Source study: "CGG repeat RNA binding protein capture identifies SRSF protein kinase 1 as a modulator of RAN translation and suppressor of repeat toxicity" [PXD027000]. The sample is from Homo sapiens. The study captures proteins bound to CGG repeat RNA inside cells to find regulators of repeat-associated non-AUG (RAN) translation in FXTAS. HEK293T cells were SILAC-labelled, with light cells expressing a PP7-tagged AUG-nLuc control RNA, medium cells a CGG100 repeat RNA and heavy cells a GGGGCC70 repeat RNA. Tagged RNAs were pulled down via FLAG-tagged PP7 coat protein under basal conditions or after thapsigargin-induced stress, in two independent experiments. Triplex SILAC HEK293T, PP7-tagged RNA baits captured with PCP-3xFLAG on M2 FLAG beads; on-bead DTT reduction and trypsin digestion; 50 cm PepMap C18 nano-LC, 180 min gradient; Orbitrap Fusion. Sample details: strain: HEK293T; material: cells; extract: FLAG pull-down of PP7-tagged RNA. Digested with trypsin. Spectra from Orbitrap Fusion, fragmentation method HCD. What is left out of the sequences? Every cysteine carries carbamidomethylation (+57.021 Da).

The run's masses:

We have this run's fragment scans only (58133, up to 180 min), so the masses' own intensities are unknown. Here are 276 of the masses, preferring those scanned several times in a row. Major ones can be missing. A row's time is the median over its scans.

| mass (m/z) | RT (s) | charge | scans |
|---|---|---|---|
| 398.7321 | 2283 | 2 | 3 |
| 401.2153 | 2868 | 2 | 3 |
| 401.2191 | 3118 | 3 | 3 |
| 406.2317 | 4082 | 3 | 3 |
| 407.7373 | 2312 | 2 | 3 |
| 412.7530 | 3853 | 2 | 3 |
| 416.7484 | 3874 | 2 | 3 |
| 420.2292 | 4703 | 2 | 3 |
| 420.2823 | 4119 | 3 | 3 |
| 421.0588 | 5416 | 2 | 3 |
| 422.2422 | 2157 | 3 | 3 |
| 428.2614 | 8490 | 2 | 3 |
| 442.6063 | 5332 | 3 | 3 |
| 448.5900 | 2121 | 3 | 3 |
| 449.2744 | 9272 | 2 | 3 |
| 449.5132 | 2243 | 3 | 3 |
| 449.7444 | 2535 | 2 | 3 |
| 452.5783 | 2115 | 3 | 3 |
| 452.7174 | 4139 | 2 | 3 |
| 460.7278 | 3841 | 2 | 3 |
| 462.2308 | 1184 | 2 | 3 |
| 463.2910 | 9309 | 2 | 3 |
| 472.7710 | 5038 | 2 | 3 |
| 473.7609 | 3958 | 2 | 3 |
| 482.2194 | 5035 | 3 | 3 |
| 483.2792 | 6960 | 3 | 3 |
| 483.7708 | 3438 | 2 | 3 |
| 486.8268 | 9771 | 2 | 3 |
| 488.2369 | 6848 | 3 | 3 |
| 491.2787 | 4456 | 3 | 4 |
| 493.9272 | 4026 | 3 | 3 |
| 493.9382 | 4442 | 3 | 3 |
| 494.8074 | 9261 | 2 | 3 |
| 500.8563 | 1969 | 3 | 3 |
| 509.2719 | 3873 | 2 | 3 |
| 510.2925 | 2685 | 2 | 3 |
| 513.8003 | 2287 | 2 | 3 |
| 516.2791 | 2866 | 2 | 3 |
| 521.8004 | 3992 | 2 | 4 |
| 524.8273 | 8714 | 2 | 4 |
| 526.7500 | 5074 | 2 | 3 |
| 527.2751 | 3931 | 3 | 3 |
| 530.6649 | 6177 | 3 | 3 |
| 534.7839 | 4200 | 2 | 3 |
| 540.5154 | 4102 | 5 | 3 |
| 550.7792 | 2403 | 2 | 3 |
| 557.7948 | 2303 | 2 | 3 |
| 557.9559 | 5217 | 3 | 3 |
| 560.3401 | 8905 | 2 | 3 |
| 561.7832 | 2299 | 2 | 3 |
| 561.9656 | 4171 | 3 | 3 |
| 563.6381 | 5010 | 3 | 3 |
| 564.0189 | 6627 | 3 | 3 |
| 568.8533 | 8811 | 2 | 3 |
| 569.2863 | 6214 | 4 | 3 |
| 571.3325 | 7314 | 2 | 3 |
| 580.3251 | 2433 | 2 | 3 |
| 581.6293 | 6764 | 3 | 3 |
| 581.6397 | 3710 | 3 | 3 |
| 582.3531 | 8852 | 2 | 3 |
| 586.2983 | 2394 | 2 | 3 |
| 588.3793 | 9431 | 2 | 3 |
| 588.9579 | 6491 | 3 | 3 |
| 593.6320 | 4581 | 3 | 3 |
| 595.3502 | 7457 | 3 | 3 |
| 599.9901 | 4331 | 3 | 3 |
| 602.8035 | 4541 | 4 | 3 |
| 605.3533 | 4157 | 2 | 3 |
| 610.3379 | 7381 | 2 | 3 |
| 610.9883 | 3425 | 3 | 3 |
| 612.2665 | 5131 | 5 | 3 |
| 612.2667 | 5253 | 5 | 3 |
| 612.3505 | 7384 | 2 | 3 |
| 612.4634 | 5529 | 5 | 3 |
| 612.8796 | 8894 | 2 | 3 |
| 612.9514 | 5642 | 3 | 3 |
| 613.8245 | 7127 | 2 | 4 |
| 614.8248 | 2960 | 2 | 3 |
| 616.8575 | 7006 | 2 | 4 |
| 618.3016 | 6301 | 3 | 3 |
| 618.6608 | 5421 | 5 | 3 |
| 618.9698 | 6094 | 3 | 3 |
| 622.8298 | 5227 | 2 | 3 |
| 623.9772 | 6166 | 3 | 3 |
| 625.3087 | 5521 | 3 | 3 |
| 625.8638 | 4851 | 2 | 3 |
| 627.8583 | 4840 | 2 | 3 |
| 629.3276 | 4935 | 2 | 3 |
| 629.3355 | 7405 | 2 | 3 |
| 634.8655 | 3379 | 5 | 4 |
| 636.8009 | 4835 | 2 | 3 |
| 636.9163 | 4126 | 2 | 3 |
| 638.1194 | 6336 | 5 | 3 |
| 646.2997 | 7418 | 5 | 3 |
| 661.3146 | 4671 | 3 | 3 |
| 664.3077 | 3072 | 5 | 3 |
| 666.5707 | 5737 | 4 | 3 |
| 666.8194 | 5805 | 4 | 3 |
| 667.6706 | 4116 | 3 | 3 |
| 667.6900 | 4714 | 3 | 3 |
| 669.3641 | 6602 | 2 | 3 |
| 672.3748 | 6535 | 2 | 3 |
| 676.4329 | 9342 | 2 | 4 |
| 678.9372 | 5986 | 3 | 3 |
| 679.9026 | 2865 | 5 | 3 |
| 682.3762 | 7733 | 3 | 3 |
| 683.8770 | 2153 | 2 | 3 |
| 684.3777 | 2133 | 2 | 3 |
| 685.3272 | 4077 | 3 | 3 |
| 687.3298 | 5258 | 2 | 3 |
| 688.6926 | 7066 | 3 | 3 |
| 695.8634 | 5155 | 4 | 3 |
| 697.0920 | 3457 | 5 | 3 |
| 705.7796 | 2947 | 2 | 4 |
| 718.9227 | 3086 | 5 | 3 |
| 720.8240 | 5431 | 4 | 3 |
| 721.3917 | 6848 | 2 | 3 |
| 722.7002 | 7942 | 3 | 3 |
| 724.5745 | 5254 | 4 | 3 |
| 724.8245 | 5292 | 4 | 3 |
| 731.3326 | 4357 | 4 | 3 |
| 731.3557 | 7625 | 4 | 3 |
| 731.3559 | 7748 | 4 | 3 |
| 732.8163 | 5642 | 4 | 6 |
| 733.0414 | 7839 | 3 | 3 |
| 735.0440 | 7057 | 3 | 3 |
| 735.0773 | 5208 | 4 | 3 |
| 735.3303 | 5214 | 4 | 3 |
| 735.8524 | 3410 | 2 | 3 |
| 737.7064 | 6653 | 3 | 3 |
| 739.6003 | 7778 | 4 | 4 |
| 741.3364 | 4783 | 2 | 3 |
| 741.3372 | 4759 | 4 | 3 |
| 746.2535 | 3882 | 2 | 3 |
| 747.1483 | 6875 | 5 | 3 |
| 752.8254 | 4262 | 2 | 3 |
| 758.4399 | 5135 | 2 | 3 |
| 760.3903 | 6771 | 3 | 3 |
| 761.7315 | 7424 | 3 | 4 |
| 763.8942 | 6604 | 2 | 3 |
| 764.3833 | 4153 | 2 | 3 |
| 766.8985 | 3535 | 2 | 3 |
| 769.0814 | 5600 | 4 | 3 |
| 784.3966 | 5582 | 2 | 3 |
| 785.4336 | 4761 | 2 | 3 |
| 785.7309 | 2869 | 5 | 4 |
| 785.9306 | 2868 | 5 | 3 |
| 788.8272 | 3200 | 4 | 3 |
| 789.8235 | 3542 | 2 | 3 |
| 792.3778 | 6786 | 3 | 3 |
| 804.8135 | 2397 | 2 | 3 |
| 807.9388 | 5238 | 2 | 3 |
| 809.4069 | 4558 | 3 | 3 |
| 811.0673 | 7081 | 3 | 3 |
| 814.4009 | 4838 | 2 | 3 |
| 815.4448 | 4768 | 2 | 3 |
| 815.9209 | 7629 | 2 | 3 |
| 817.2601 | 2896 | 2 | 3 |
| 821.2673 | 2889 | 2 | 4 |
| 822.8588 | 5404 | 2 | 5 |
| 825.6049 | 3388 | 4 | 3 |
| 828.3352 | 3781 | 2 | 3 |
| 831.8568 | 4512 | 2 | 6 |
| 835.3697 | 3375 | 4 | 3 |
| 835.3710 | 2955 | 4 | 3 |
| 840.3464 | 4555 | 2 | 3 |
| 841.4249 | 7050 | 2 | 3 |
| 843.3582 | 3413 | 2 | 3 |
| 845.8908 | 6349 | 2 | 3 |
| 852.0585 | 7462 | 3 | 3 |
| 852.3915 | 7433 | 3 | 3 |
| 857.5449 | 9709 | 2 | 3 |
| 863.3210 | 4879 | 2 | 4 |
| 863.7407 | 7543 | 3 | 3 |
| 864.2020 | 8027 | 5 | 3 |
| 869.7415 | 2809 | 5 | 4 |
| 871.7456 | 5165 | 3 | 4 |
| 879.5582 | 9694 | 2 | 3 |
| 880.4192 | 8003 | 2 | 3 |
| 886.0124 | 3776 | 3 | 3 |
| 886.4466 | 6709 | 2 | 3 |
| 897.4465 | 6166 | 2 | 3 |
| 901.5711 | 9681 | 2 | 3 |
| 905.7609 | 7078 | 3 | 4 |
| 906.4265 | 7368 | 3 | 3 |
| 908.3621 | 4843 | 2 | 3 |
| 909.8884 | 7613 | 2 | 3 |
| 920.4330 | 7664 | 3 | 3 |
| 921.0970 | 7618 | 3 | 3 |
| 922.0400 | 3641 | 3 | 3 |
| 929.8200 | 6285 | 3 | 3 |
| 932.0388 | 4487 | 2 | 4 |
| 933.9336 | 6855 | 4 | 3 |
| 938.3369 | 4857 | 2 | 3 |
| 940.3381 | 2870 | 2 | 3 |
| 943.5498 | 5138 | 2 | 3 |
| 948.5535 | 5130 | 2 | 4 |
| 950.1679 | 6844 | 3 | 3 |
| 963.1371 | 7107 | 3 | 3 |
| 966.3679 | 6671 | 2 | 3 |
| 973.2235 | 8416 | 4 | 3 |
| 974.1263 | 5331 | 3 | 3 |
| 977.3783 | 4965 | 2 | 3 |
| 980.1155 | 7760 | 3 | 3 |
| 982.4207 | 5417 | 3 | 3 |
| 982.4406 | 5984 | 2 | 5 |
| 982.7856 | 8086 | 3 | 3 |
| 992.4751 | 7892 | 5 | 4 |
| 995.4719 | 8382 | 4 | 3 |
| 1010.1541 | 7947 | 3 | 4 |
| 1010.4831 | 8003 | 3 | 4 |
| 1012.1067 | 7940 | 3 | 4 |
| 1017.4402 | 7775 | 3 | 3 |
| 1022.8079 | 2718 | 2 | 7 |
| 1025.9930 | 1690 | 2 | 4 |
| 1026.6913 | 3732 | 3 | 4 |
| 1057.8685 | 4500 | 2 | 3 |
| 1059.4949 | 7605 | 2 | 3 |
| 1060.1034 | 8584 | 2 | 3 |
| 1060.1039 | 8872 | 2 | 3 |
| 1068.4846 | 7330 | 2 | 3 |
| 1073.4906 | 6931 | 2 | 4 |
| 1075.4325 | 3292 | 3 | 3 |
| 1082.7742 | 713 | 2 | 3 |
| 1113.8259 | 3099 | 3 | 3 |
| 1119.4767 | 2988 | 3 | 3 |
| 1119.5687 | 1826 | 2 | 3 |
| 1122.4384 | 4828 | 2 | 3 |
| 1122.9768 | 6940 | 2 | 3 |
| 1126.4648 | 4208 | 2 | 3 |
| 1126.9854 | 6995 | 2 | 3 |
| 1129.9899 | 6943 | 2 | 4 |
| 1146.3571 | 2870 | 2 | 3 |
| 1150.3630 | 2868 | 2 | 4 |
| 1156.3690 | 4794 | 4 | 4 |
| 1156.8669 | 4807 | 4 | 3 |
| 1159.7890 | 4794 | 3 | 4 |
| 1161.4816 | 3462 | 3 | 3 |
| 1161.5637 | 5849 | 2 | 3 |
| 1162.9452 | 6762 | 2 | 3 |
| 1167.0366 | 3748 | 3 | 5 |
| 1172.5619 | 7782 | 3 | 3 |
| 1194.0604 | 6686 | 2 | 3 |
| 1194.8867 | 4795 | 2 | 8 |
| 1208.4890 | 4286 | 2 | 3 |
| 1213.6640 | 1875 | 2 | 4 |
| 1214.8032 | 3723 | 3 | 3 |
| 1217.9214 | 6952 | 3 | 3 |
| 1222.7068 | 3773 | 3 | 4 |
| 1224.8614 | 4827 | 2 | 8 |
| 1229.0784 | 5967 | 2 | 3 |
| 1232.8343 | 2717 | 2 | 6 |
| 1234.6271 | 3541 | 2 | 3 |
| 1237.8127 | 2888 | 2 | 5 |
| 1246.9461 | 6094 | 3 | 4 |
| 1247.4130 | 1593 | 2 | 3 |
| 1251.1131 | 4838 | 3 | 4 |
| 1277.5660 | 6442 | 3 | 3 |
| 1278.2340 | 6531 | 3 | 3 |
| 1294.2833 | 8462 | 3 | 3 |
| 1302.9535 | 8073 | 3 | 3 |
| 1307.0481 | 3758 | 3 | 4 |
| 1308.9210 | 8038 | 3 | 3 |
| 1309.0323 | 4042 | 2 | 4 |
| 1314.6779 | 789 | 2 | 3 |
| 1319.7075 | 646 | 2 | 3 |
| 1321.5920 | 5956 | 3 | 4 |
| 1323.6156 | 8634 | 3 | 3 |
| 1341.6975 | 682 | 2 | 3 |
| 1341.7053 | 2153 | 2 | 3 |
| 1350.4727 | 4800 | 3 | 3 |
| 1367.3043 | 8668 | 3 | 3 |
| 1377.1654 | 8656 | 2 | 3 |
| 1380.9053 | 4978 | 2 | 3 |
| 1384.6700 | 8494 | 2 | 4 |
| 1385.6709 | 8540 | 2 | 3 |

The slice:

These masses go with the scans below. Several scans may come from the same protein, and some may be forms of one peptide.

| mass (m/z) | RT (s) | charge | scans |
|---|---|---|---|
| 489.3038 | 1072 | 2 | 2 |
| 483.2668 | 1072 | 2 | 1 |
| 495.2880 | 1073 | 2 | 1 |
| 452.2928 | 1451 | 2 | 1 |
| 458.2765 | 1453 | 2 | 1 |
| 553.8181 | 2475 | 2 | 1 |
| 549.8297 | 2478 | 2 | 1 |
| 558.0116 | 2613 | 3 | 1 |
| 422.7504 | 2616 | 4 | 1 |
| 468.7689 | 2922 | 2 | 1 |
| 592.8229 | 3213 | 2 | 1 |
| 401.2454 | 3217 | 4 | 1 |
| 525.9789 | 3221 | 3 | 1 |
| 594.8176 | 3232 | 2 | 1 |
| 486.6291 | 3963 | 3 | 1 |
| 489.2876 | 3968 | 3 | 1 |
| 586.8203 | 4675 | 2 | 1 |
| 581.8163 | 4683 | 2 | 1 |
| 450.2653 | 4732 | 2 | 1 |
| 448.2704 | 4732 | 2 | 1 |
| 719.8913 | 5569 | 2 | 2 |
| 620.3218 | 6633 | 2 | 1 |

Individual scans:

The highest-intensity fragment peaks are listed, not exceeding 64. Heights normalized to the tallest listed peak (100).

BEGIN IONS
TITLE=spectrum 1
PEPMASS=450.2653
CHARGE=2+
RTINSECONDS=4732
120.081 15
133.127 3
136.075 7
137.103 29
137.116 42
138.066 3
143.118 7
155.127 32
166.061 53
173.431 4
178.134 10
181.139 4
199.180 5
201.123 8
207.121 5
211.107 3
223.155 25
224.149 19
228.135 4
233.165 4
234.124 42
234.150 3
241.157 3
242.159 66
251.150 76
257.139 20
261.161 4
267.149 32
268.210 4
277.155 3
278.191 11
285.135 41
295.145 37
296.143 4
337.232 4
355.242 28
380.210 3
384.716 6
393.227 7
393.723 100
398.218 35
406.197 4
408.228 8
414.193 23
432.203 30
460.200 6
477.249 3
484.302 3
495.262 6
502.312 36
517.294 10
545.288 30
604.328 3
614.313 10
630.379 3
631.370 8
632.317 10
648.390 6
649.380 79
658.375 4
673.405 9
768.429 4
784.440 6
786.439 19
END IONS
Sequence: IHFFLSK[+8.0142] [almost certain]
Interpreted peaks: 393.723: y6++ | 649.380: y5 | 251.150: b2 | 242.159: y2 | 137.116: y1-H2O | 285.135: int HF | 295.145: int FF | 502.312: y4 | 398.218: b3 | 267.149: int FF-CO | 155.127: y1 | 545.288: b4 | 432.203: int HFF | 355.242: y3 | 223.155: a2 | 257.139: int HF-CO | 224.149: y2-H2O | 786.439: y6 | 120.081: imm(F) | 517.294: a4 | 408.228: int FFL | 201.123: int LS | 631.370: y5-H2O | 495.262: int FFLS | 384.716: y6-H2O++ | 658.375: b5 | 233.165: int FL-CO | 768.429: y6-H2O | 261.161: int FL | 337.232: y3-H2O | 484.302: y4-H2O | 630.379: a5 | 380.210: b3-H2O

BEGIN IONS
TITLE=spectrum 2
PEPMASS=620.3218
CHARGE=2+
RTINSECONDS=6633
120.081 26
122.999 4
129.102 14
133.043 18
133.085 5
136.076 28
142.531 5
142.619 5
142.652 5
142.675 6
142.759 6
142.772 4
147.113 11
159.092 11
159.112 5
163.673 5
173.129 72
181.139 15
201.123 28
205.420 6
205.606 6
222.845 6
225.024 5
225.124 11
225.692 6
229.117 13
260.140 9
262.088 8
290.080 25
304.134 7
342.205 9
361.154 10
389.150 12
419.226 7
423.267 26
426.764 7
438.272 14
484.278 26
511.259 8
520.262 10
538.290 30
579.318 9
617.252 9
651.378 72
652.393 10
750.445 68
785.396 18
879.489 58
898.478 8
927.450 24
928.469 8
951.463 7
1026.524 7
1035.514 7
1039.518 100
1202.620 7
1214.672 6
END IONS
Sequence: SICEVLDLER[+6.0201] [almost certain]
Interpreted peaks: 1039.518: y8 | 651.378: y5 | 173.129: a2 | 750.445: y6 | 879.489: y7 | 538.290: y4 | 201.123: b2 | 423.267: y3 | 290.080: int CE | 133.043: imm(C(cam)) | 181.139: y1 | 229.117: int EV | 389.150: int CEV | 520.262: y8++ | 361.154: b3 | 342.205: int EVL | 262.088: int CE-CO | 511.259: y8-H2O++

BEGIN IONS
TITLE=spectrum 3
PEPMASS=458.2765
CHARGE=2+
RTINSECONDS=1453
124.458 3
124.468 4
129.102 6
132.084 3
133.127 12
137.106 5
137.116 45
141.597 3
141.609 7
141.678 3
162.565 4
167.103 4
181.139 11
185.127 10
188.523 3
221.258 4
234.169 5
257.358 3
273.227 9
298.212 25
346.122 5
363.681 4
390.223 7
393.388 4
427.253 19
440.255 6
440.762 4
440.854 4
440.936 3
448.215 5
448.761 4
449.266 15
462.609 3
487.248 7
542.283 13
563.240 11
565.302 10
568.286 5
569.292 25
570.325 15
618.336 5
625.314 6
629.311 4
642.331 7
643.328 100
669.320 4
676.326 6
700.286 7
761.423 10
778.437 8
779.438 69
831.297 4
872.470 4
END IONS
Sequence: K[+8.0142]K[+8.0142]TDELR[+10.0083] [almost certain]
Interpreted peaks: 643.328: y5 | 779.438: y6 | 298.212: y2 | 427.253: y3 | 449.266: parent-H2O++ | 542.283: y4 | 185.127: y1 | 761.423: y6-H2O | 273.227: b2 | 390.223: y6++ | 625.314: y5-H2O | 618.336: b5

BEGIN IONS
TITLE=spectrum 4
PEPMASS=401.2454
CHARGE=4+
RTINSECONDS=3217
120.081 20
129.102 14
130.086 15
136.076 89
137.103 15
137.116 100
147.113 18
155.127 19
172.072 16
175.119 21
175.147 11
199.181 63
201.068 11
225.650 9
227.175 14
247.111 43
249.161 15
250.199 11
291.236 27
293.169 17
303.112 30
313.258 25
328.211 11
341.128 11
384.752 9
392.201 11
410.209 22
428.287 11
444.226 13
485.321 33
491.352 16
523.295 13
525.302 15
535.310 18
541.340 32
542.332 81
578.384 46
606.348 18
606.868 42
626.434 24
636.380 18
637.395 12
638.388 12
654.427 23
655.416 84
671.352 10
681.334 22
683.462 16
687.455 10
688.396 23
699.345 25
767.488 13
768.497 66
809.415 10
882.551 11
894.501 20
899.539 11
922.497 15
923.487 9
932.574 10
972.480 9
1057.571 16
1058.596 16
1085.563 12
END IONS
Sequence: LLYNR[+10.0083]PGTVSSLK[+8.0142]K[+8.0142] [almost certain]
Interpreted peaks: 137.116: y1-H2O | 136.076: imm(Y) | 199.181: a2 | 578.384: y5 | 606.868: y11++ | 291.236: y2 | 688.396: y12++ | 155.127: y1 | 491.352: y4 | 227.175: b2 | 444.226: int YNR[+10.0083] | 932.574: y9

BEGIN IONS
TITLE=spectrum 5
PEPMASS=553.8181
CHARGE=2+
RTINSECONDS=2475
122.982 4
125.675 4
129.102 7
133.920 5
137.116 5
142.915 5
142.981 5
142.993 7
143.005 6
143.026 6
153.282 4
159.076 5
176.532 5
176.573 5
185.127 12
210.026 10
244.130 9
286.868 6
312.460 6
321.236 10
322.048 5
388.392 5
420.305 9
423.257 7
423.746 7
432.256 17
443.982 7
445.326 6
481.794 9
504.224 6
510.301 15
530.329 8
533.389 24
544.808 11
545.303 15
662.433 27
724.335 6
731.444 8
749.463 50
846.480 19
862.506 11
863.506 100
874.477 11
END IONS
Sequence: SGVNSELVK[+8.0142]R[+10.0083] [almost certain]
Interpreted peaks: 863.506: y7 | 749.463: y6 | 662.433: y5 | 533.389: y4 | 846.480: y7-NH3 | 432.256: y7++ | 510.301: y9++ | 545.303: parent-NH3++ | 185.127: y1 | 544.808: parent-H2O++ | 321.236: y2 | 244.130: b3 | 481.794: y8++ | 420.305: y3 | 423.746: y7-NH3++

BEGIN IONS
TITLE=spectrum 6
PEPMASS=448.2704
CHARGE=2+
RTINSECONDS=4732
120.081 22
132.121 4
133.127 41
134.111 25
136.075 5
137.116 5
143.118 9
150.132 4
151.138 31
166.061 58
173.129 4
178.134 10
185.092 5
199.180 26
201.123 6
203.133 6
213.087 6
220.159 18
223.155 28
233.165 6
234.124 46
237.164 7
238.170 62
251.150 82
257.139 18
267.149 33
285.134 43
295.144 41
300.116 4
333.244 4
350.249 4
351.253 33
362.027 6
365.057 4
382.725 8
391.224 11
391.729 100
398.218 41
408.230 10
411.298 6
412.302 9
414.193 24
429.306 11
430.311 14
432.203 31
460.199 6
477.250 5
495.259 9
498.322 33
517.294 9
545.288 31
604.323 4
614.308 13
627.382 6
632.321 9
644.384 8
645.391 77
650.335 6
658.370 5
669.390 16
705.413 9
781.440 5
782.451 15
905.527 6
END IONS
Against scan 1, the neutral mass is about 3.99 Da lighter. The peaks in common include scan 1's b2, b3, b4 and b5. Moved by the same mass: scan 1's y1 to 151.138, y2 to 238.170, y3 to 351.253, y4 to 498.322, y5 to 645.391.
Sequence: IHFFLSK[+4.0251] [almost certain]
Interpreted peaks: 391.729: y6++ | 251.150: b2 | 645.391: y5 | 238.170: y2 | 285.134: int HF | 398.218: b3 | 295.144: int FF | 133.127: y1-H2O | 498.322: y4 | 267.149: int FF-CO | 351.253: y3 | 545.288: b4 | 432.203: int HFF | 151.138: y1 | 223.155: a2 | 134.111: y1-NH3 | 120.081: imm(F) | 220.159: y2-H2O | 257.139: int HF-CO | 782.451: y6 | 408.230: int FFL | 517.294: a4 | 495.259: int FFLS | 382.725: y6-H2O++ | 201.123: int LS | 627.382: y5-H2O | 658.370: b5 | 333.244: y3-H2O | 173.129: int LS-CO

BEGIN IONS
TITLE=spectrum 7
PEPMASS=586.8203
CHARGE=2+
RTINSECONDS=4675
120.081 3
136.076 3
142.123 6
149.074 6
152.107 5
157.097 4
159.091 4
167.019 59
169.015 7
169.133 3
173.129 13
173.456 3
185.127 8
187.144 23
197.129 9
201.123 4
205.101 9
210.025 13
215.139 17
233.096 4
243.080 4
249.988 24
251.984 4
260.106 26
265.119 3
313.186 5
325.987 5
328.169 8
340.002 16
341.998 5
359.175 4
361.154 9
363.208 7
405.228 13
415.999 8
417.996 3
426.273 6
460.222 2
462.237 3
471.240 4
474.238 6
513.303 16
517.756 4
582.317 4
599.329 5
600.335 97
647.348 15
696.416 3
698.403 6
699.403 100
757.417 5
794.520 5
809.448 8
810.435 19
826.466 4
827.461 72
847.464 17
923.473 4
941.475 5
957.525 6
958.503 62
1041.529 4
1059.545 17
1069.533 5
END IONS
Sequence: LTMQVSSLQR[+10.0083] [almost certain]
Interpreted peaks: 699.403: y6 | 600.335: y5 | 827.461: y7 | 958.503: y8 | 260.106: int MQ | 187.144: a2 | 810.435: y7-NH3 | 215.139: b2 | 1059.545: y9 | 513.303: y4 | 405.228: y7-H2O++ | 173.129: int SL-CO | 361.154: int TMQ | 197.129: b2-H2O | 205.101: int TM-CO | 328.169: b3-H2O | 185.127: y1 | 809.448: y7-H2O | 426.273: y3 | 474.238: b4 | 941.475: y8-NH3 | 313.186: y2 | 201.123: int SL | 471.240: y8-NH3++ | 359.175: int MQV | 233.096: int TM | 1041.529: y9-H2O | 460.222: int TMQV

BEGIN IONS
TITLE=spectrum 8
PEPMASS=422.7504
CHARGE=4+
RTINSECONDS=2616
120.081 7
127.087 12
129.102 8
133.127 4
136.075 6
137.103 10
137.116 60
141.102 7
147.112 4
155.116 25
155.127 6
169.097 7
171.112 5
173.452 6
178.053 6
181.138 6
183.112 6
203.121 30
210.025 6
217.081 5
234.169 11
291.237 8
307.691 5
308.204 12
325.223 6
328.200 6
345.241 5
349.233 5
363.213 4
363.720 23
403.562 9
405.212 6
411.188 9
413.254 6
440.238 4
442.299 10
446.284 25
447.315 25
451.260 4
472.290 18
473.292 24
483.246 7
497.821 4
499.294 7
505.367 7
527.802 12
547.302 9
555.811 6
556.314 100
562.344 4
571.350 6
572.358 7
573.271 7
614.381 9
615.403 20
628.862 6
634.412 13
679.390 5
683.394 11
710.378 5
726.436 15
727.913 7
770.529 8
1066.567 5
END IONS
Sequence: K[+8.0142]PPTDEELK[+8.0142]ETIK[+8.0142]K[+8.0142] [almost certain]
Interpreted peaks: 137.116: y1-H2O | 634.412: y5 | 527.802: b9++ | 234.169: b2 | 442.299: y7++ | 547.302: b5 | 291.237: y2 | 770.529: y6 | 505.367: y4 | 727.913: y12++ | 628.862: y10++ | 155.127: y1 | 571.350: y9++ | 679.390: y11++ | 497.821: y8-H2O++ | 562.344: y9-H2O++

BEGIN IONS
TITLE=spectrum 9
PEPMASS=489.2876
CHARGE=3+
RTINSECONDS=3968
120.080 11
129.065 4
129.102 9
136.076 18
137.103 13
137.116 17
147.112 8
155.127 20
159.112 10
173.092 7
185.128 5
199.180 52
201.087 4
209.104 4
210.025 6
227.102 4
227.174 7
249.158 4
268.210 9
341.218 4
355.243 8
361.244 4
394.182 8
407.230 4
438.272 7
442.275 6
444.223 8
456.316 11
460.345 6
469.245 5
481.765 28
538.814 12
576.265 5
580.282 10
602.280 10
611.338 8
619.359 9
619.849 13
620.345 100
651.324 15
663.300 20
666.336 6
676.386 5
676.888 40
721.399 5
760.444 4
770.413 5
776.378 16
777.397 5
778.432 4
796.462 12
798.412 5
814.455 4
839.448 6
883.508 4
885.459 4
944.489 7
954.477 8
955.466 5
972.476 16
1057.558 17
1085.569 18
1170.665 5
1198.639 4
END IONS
Against scan 4, the neutral mass is about 136.11 Da lighter. The peaks in common include scan 4's b2 and y1. Moved by the same mass, divided by the ion's charge: that scan's y4 to 355.243 (y3 here), y5 to 442.275 (y4 here), y9 to 796.462 (y8 here), y11++ to 538.814 (y10++ here), y12++ to 620.345 (y11++ here).
Sequence: LLYNR[+10.0083]PGTVSSLK[+8.0142] [almost certain]
Interpreted peaks: 620.345: y11++ | 199.180: a2 | 676.888: y12++ | 155.127: y1 | 136.076: imm(Y) | 137.116: y1-H2O | 538.814: y10++ | 796.462: y8 | 268.210: y2 | 355.243: y3 | 611.338: y11-H2O++ | 444.223: int YNR[+10.0083] | 227.174: b2 | 442.275: y4 | 1198.639: b11

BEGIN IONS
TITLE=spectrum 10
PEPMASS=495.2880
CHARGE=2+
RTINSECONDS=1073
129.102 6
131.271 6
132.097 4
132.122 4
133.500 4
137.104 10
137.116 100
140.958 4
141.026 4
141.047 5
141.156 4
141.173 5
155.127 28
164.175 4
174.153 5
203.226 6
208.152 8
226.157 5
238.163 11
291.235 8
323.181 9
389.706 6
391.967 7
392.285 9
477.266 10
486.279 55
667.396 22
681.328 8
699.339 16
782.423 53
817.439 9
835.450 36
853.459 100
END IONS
Sequence: K[+8.0142]ADSSTTK[+8.0142]K[+8.0142] [almost certain]
Interpreted peaks: 137.116: y1-H2O | 853.459: y8 | 486.279: parent-H2O++ | 782.423: y7 | 835.450: b8 | 155.127: y1 | 667.396: y6 | 699.339: b7 | 238.163: y4-H2O++ | 392.285: y3 | 323.181: b3 | 817.439: b8-H2O | 681.328: b7-H2O | 291.235: y2 | 208.152: b2

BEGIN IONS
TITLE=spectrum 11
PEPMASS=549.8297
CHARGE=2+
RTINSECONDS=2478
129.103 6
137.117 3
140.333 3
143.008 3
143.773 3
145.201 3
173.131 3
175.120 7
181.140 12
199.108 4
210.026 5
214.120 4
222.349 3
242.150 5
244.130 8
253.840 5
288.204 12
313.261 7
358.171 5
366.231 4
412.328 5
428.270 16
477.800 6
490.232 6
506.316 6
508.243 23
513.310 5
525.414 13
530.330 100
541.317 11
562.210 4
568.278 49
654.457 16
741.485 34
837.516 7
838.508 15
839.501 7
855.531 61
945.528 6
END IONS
Relative to scan 5, this peptide measures about 7.98 Da lighter. The peaks in common include scan 5's b3. Moved by the same mass: scan 5's y2 to 313.261, y3 to 412.328, y4 to 525.414, y5 to 654.457, y6 to 741.485.
Sequence: SGVNSELVK[+4.0251]R[+6.0201] [almost certain]
Interpreted peaks: 855.531: y7 | 741.485: y6 | 428.270: y7++ | 654.457: y5 | 838.508: y7-NH3 | 525.414: y4 | 181.140: y1 | 541.317: parent-NH3++ | 244.130: b3 | 837.516: y7-H2O | 313.261: y2 | 506.316: y9++ | 477.800: y8++ | 412.328: y3 | 358.171: b4 | 214.120: int VN

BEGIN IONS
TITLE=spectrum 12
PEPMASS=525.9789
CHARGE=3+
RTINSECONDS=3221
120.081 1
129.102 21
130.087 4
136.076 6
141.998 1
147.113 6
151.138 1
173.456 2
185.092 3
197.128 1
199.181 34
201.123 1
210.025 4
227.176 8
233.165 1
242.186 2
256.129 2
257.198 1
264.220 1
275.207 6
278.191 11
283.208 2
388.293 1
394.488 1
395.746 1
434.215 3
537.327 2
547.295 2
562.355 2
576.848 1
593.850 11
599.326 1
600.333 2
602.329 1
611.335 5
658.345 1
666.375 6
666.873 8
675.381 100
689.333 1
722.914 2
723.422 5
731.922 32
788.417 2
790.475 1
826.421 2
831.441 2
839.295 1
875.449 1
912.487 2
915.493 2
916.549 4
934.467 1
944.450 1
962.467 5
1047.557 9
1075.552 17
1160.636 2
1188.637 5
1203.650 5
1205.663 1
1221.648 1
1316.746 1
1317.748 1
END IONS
Against scan 4, the neutral mass is about 26.04 Da lighter. Recurring here: scan 4's b2. Shifted by that mass, divided by the ion's charge: that scan's y11++ to 593.850, y12++ to 675.381.
Sequence: LLYNRPGTVSSLKK [almost certain]
Interpreted peaks: 675.381: y12++ | 199.181: a2 | 731.922: y13++ | 129.102: y1-H2O | 593.850: y11++ | 227.176: b2 | 666.873: y12-NH3++ | 147.113: y1 | 136.076: imm(Y) | 275.207: y2 | 666.375: y12-H2O++ | 1188.637: b11 | 916.549: y9 | 130.087: y1-NH3 | 434.215: int YNR | 562.355: y5 | 1160.636: a11 | 242.186: int LK | 722.914: y13-H2O++ | 547.295: int LYNR | 256.129: int PGT | 257.198: y2-H2O | 201.123: int TV | 388.293: y3

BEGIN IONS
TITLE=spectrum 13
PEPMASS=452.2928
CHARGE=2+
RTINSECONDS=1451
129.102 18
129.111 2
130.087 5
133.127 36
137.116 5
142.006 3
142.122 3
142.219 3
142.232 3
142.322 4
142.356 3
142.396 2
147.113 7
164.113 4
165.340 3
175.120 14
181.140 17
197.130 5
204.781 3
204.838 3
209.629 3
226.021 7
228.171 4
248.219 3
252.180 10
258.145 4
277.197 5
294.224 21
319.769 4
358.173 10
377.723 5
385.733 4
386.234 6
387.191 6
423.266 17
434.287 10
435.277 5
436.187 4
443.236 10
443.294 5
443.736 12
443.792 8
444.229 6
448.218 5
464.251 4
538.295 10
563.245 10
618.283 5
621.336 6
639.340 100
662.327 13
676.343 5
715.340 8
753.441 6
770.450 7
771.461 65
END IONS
Sequence: K[+4.0251]K[+4.0251]TDELR[+6.0201] [almost certain]
Interpreted peaks: 639.340: y5 | 771.461: y6 | 294.224: y2 | 423.266: y3 | 181.140: y1 | 538.295: y4 | 621.336: y5-H2O | 386.234: y6++ | 377.723: y6-NH3++ | 443.294: parent-H2O++ | 277.197: y2-NH3 | 164.113: y1-NH3 | 248.219: b2-NH3

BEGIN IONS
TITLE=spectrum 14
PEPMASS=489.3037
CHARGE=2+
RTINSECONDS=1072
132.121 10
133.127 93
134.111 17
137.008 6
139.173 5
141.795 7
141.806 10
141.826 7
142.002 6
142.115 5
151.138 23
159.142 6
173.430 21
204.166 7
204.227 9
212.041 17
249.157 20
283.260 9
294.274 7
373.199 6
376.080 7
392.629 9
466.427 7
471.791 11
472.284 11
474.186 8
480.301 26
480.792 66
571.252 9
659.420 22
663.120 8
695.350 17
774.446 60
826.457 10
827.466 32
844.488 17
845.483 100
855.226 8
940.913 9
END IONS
Sequence: K[+4.0251]ADSSTTK[+4.0251]K[+4.0251] [almost certain]
Interpreted peaks: 845.483: y8 | 133.127: y1-H2O | 480.792: parent-NH3++ | 774.446: y7 | 827.466: b8 | 480.301: parent-H2O++ | 151.138: y1 | 659.420: y6 | 134.111: y1-NH3 | 695.350: b7 | 283.260: y2 | 204.166: b2

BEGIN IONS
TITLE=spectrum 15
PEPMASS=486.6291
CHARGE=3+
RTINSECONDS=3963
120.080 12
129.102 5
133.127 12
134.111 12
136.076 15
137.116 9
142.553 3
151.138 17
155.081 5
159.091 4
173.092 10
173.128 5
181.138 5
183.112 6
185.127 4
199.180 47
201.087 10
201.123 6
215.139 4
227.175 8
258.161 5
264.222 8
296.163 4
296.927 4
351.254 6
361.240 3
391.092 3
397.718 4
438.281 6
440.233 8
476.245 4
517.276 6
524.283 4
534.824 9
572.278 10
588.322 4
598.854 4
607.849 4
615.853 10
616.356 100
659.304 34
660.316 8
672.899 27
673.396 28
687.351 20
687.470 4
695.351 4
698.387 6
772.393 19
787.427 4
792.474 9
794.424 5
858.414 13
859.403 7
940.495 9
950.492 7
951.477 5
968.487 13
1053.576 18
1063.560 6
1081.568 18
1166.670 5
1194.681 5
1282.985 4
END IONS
Against scan 12, the neutral mass is about 118.05 Da lighter. The peaks in common include that scan's b2. Shifted by that mass, divided by the ion's charge: scan 12's y11++ to 534.824 (y10++ here), y12++ to 616.356 (y11++ here), y13++ to 672.899 (y12++ here).
Sequence: LLYNR[+6.0201]PGTVSSLK[+4.0251] [almost certain]
Interpreted peaks: 616.356: y11++ | 199.180: a2 | 673.396: y12++ 13C | 672.899: y12++ | 151.138: y1 | 136.076: imm(Y) | 134.111: y1-NH3 | 133.127: y1-H2O | 534.824: y10++ | 792.474: y8 | 264.222: y2 | 227.175: b2 | 440.233: int YNR[+6.0201] | 351.254: y3 | 438.281: y4

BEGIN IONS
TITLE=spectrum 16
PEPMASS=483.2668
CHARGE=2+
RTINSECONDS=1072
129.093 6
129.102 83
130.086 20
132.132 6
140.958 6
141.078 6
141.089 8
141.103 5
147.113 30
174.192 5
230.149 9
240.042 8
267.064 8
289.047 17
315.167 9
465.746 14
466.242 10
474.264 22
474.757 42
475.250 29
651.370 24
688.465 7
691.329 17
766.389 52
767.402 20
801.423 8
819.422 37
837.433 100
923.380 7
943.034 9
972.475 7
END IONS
Sequence: KADSSTTKK [almost certain]
Interpreted peaks: 837.433: y8 | 129.102: y1-H2O | 766.389: y7 | 474.757: parent-NH3++ | 819.422: b8 | 147.113: y1 | 651.370: y6 | 474.264: parent-H2O++ | 130.086: y1-NH3 | 691.329: b7 | 230.149: y4-H2O++ | 315.167: b3

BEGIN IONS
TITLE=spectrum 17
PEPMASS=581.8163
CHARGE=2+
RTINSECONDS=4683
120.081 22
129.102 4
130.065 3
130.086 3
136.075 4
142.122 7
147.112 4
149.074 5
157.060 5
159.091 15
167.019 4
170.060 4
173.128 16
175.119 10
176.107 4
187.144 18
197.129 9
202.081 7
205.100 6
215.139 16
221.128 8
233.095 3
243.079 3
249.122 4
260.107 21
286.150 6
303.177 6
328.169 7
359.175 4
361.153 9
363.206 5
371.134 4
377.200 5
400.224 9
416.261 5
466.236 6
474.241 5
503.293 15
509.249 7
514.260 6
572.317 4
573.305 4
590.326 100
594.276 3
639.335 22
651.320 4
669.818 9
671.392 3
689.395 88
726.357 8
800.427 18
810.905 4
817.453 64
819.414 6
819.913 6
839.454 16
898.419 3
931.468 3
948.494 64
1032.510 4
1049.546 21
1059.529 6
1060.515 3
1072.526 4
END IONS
Against scan 7, the neutral mass is about 10.01 Da lighter. Recurring here: scan 7's b2 and b4. Shifted by that mass: that scan's y1 to 175.119, y2 to 303.177, y3 to 416.261, y4 to 503.293, y5 to 590.326.
Sequence: LTMQVSSLQR [almost certain]
Interpreted peaks: 590.326: y5 | 689.395: y6 | 817.453: y7 | 948.494: y8 | 260.107: int MQ | 1049.546: y9 | 187.144: a2 | 800.427: y7-NH3 | 215.139: b2 | 503.293: y4 | 175.119: y1 | 197.129: b2-H2O | 400.224: y7-H2O++ | 361.153: int TMQ | 328.169: b3-H2O | 303.177: y2 | 205.100: int TM-CO | 466.236: y8-NH3++ | 286.150: y2-NH3 | 416.261: y3 | 474.241: b4 | 573.305: b5 | 359.175: int MQV | 1032.510: y9-NH3 | 572.317: y5-H2O | 931.468: y8-NH3 | 233.095: int TM

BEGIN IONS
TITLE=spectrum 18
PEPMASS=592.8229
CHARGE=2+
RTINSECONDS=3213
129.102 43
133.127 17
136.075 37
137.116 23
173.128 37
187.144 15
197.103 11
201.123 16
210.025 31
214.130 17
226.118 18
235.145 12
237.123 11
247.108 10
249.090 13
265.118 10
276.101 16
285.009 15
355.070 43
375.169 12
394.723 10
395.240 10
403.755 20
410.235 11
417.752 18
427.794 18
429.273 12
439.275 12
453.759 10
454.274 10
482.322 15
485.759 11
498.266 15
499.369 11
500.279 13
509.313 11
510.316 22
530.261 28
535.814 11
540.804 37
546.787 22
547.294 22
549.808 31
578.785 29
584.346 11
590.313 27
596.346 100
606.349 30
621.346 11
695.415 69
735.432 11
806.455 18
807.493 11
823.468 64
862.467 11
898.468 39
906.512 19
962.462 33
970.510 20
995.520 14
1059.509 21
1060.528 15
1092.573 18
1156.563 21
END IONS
Sequence: LTM[+15.9949]QVSSLQR[+6.0201] [almost certain]
Interpreted peaks: 596.346: y5 | 695.415: y6 | 823.468: y7 | 970.510: y8 | 906.512: y8-CH4SO | 806.455: y7-NH3 | 187.144: a2 | 375.169: int M[+15.9949]QV | 509.313: y4 | 485.759: y8++ | 453.759: y8-CH4SO++

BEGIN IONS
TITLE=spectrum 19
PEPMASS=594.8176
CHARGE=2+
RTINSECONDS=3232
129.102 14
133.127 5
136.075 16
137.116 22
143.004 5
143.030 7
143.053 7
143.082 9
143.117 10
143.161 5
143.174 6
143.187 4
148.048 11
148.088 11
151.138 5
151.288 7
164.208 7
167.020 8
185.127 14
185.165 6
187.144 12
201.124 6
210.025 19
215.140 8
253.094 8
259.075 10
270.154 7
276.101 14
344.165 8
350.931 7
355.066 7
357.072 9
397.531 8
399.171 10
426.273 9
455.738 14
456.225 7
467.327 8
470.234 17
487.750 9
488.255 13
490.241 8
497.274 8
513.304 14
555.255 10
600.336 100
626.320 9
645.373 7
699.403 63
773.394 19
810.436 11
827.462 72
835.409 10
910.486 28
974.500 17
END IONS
Against scan 7, the neutral mass is about 15.99 Da heavier. Shared peaks include that scan's b2, y1, y3, y4, y5, y6 and y7. Moved by the same mass: scan 7's b4 to 490.241, y8 to 974.500.
Sequence: LTM[+15.9949]QVSSLQR[+10.0083] [almost certain]
Interpreted peaks: 600.336: y5 | 827.462: y7 | 699.403: y6 | 974.500: y8 | 513.304: y4 | 276.101: int M[+15.9949]Q | 185.127: y1 | 187.144: a2 | 810.436: y7-NH3 | 426.273: y3 | 487.750: y8++ | 490.241: b4 | 215.140: b2 | 344.165: b3-H2O | 201.124: int SL

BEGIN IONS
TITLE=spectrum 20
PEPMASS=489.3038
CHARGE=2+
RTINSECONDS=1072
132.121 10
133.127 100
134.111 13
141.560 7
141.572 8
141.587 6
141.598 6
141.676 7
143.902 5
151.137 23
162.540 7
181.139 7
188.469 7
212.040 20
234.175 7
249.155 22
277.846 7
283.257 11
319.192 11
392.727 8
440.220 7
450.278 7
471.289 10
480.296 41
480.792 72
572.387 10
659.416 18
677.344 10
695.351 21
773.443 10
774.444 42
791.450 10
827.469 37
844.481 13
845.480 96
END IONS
Same precursor as scan 14 and at about the same time. Recurring here: that scan's b7, b8, y1, y2, y6, y7 and y8.
Sequence: K[+4.0251]ADSSTTK[+4.0251]K[+4.0251] [almost certain]
Interpreted peaks: 133.127: y1-H2O | 845.480: y8 | 480.792: parent-NH3++ | 774.444: y7 | 480.296: parent-H2O++ | 827.469: b8 | 151.137: y1 | 695.351: b7 | 659.416: y6 | 134.111: y1-NH3 | 283.257: y2 | 319.192: b3 | 677.344: b7-H2O | 572.387: y5 | 234.175: y4-H2O++

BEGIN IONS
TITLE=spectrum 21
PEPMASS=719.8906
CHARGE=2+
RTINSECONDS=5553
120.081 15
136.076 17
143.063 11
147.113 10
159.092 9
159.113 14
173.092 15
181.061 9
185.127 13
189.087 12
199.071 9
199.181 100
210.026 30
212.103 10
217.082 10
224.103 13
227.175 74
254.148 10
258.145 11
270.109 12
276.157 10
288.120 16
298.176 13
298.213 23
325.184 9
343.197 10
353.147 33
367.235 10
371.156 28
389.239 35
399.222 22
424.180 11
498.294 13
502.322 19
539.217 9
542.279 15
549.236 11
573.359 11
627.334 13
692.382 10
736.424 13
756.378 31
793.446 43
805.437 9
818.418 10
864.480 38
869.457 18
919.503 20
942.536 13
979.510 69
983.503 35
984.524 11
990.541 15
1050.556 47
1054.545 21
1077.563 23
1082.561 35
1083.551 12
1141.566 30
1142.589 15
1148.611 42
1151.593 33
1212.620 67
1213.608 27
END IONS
Sequence: LLASANLEEVTM[+15.9949]K[+4.0251] [almost certain]
Interpreted peaks: 199.181: a2 | 227.175: b2 | 1212.620: y11 | 1148.611: y11-CH4SO | 983.503: y8 | 756.378: y6 | 1141.566: y10 | 298.213: b3 | 399.222: y3 | 1054.545: y9 | 919.503: y8-CH4SO | 869.457: y7 | 990.541: y9-CH4SO | 498.294: y4 | 627.334: y5 | 298.176: y2 | 367.235: b4-H2O | 343.197: int LASA | 692.382: y6-CH4SO

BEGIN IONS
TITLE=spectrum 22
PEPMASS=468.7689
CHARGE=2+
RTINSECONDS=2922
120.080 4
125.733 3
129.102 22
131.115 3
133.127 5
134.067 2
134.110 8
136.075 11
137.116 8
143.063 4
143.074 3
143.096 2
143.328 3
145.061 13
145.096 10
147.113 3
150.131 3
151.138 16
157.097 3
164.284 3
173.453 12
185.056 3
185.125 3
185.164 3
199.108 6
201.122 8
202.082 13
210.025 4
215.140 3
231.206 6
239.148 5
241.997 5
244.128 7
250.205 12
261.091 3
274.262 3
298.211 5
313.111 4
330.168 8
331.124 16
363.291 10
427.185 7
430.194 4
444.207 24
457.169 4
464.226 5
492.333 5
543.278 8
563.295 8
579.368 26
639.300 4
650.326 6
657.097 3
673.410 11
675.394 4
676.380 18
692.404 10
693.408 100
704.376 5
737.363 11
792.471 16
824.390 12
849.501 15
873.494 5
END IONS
Relative to scan 11, the neutral mass is about 162.12 Da lighter. Recurring here: scan 11's b3. Moved by the same mass: scan 11's y2 to 151.138 (y1 here), y3 to 250.205 (y2 here), y4 to 363.291 (y3 here), y5 to 492.333 (y4 here), y6 to 579.368 (y5 here).
Sequence: SGVNSELVK[+4.0251] [almost certain]
Interpreted peaks: 693.408: y6 | 579.368: y5 | 444.207: int NSEL | 129.102: int GV-CO | 676.380: y6-NH3 | 792.471: y7 | 331.124: int NSE | 151.138: y1 | 849.501: y8 | 145.061: b2 | 202.082: int NS | 250.205: y2 | 363.291: y3 | 330.168: int SEL | 134.110: y1-NH3 | 244.128: b3 | 133.127: y1-H2O | 492.333: y4 | 313.111: int NSE-H2O | 675.394: y6-H2O | 430.194: int VNSE | 157.097: int GV

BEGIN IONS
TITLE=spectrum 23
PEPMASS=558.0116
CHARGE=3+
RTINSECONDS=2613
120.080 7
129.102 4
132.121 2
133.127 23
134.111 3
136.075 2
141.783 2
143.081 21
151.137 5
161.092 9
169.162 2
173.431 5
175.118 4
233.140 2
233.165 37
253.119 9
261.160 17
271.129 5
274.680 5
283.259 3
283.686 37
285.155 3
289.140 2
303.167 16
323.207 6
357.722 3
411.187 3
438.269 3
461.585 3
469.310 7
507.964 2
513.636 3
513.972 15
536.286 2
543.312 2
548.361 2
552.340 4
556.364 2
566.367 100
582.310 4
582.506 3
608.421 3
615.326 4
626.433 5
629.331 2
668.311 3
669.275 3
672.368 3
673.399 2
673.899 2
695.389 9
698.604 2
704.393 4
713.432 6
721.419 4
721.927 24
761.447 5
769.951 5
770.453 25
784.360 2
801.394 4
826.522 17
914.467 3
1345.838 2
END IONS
Sequence: K[+4.0251]PPTDEELK[+4.0251]ETIK[+4.0251]K[+4.0251] [almost certain]
Interpreted peaks: 770.453: y13++ | 721.927: y12++ | 133.127: y1-H2O | 513.972: y13+++ | 695.389: b12++ | 151.137: y1 | 626.433: y5 | 761.447: b13++ | 552.340: parent-NH3+++ | 801.394: b7 | 134.111: y1-NH3 | 914.467: b8 | 283.259: y2 | 608.421: y5-H2O | 543.312: b5 | 673.899: y11++ 13C | 556.364: y9-H2O++ | 784.360: b7-NH3 | 673.399: y11++

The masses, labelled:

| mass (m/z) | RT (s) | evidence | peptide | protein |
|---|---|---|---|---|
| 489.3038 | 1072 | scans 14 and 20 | K[+4.0251]ADSSTTK[+4.0251]K[+4.0251] | DEK |
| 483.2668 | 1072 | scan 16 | KADSSTTKK | DEK |
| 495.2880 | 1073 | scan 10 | K[+8.0142]ADSSTTK[+8.0142]K[+8.0142] | DEK |
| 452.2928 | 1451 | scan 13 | K[+4.0251]K[+4.0251]TDELR[+6.0201] | DEK |
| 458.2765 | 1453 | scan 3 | K[+8.0142]K[+8.0142]TDELR[+10.0083] | DEK |
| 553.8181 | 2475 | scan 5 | SGVNSELVK[+8.0142]R[+10.0083] | DEK |
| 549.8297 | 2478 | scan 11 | SGVNSELVK[+4.0251]R[+6.0201] | DEK |
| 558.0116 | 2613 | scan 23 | K[+4.0251]PPTDEELK[+4.0251]ETIK[+4.0251]K[+4.0251] | DEK |
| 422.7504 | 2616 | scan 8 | K[+8.0142]PPTDEELK[+8.0142]ETIK[+8.0142]K[+8.0142] | DEK |
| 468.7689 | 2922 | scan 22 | SGVNSELVK[+4.0251] | DEK |
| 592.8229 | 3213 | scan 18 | LTM[+15.9949]QVSSLQR[+6.0201] | DEK |
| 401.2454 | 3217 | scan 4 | LLYNR[+10.0083]PGTVSSLK[+8.0142]K[+8.0142] | DEK |
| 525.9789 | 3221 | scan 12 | LLYNRPGTVSSLKK | DEK |
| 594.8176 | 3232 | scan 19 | LTM[+15.9949]QVSSLQR[+10.0083] | DEK |
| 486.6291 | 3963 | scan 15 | LLYNR[+6.0201]PGTVSSLK[+4.0251] | DEK |
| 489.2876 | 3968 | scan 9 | LLYNR[+10.0083]PGTVSSLK[+8.0142] | DEK |
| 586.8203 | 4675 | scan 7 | LTMQVSSLQR[+10.0083] | DEK |
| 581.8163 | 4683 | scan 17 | LTMQVSSLQR | DEK |
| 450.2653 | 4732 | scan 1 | IHFFLSK[+8.0142] | DEK |
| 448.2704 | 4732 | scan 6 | IHFFLSK[+4.0251] | DEK |
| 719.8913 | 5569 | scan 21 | LLASANLEEVTM[+15.9949]K[+4.0251] | DEK |
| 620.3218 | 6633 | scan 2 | SICEVLDLER[+6.0201] | DEK |

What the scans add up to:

- Scans 1, 2, 3, 4, 5, 6, 7, 8, 9, 10, 11, 12, 13, 14, 15, 16, 17, 18, 19, 20, 21, 22 and 23: 11 peptides of Protein DEK (DEK, P35659). These scans cover residues 66-75, 94-107, 112-125, 159-178, 284-292 and 318-344 of its 375 residues.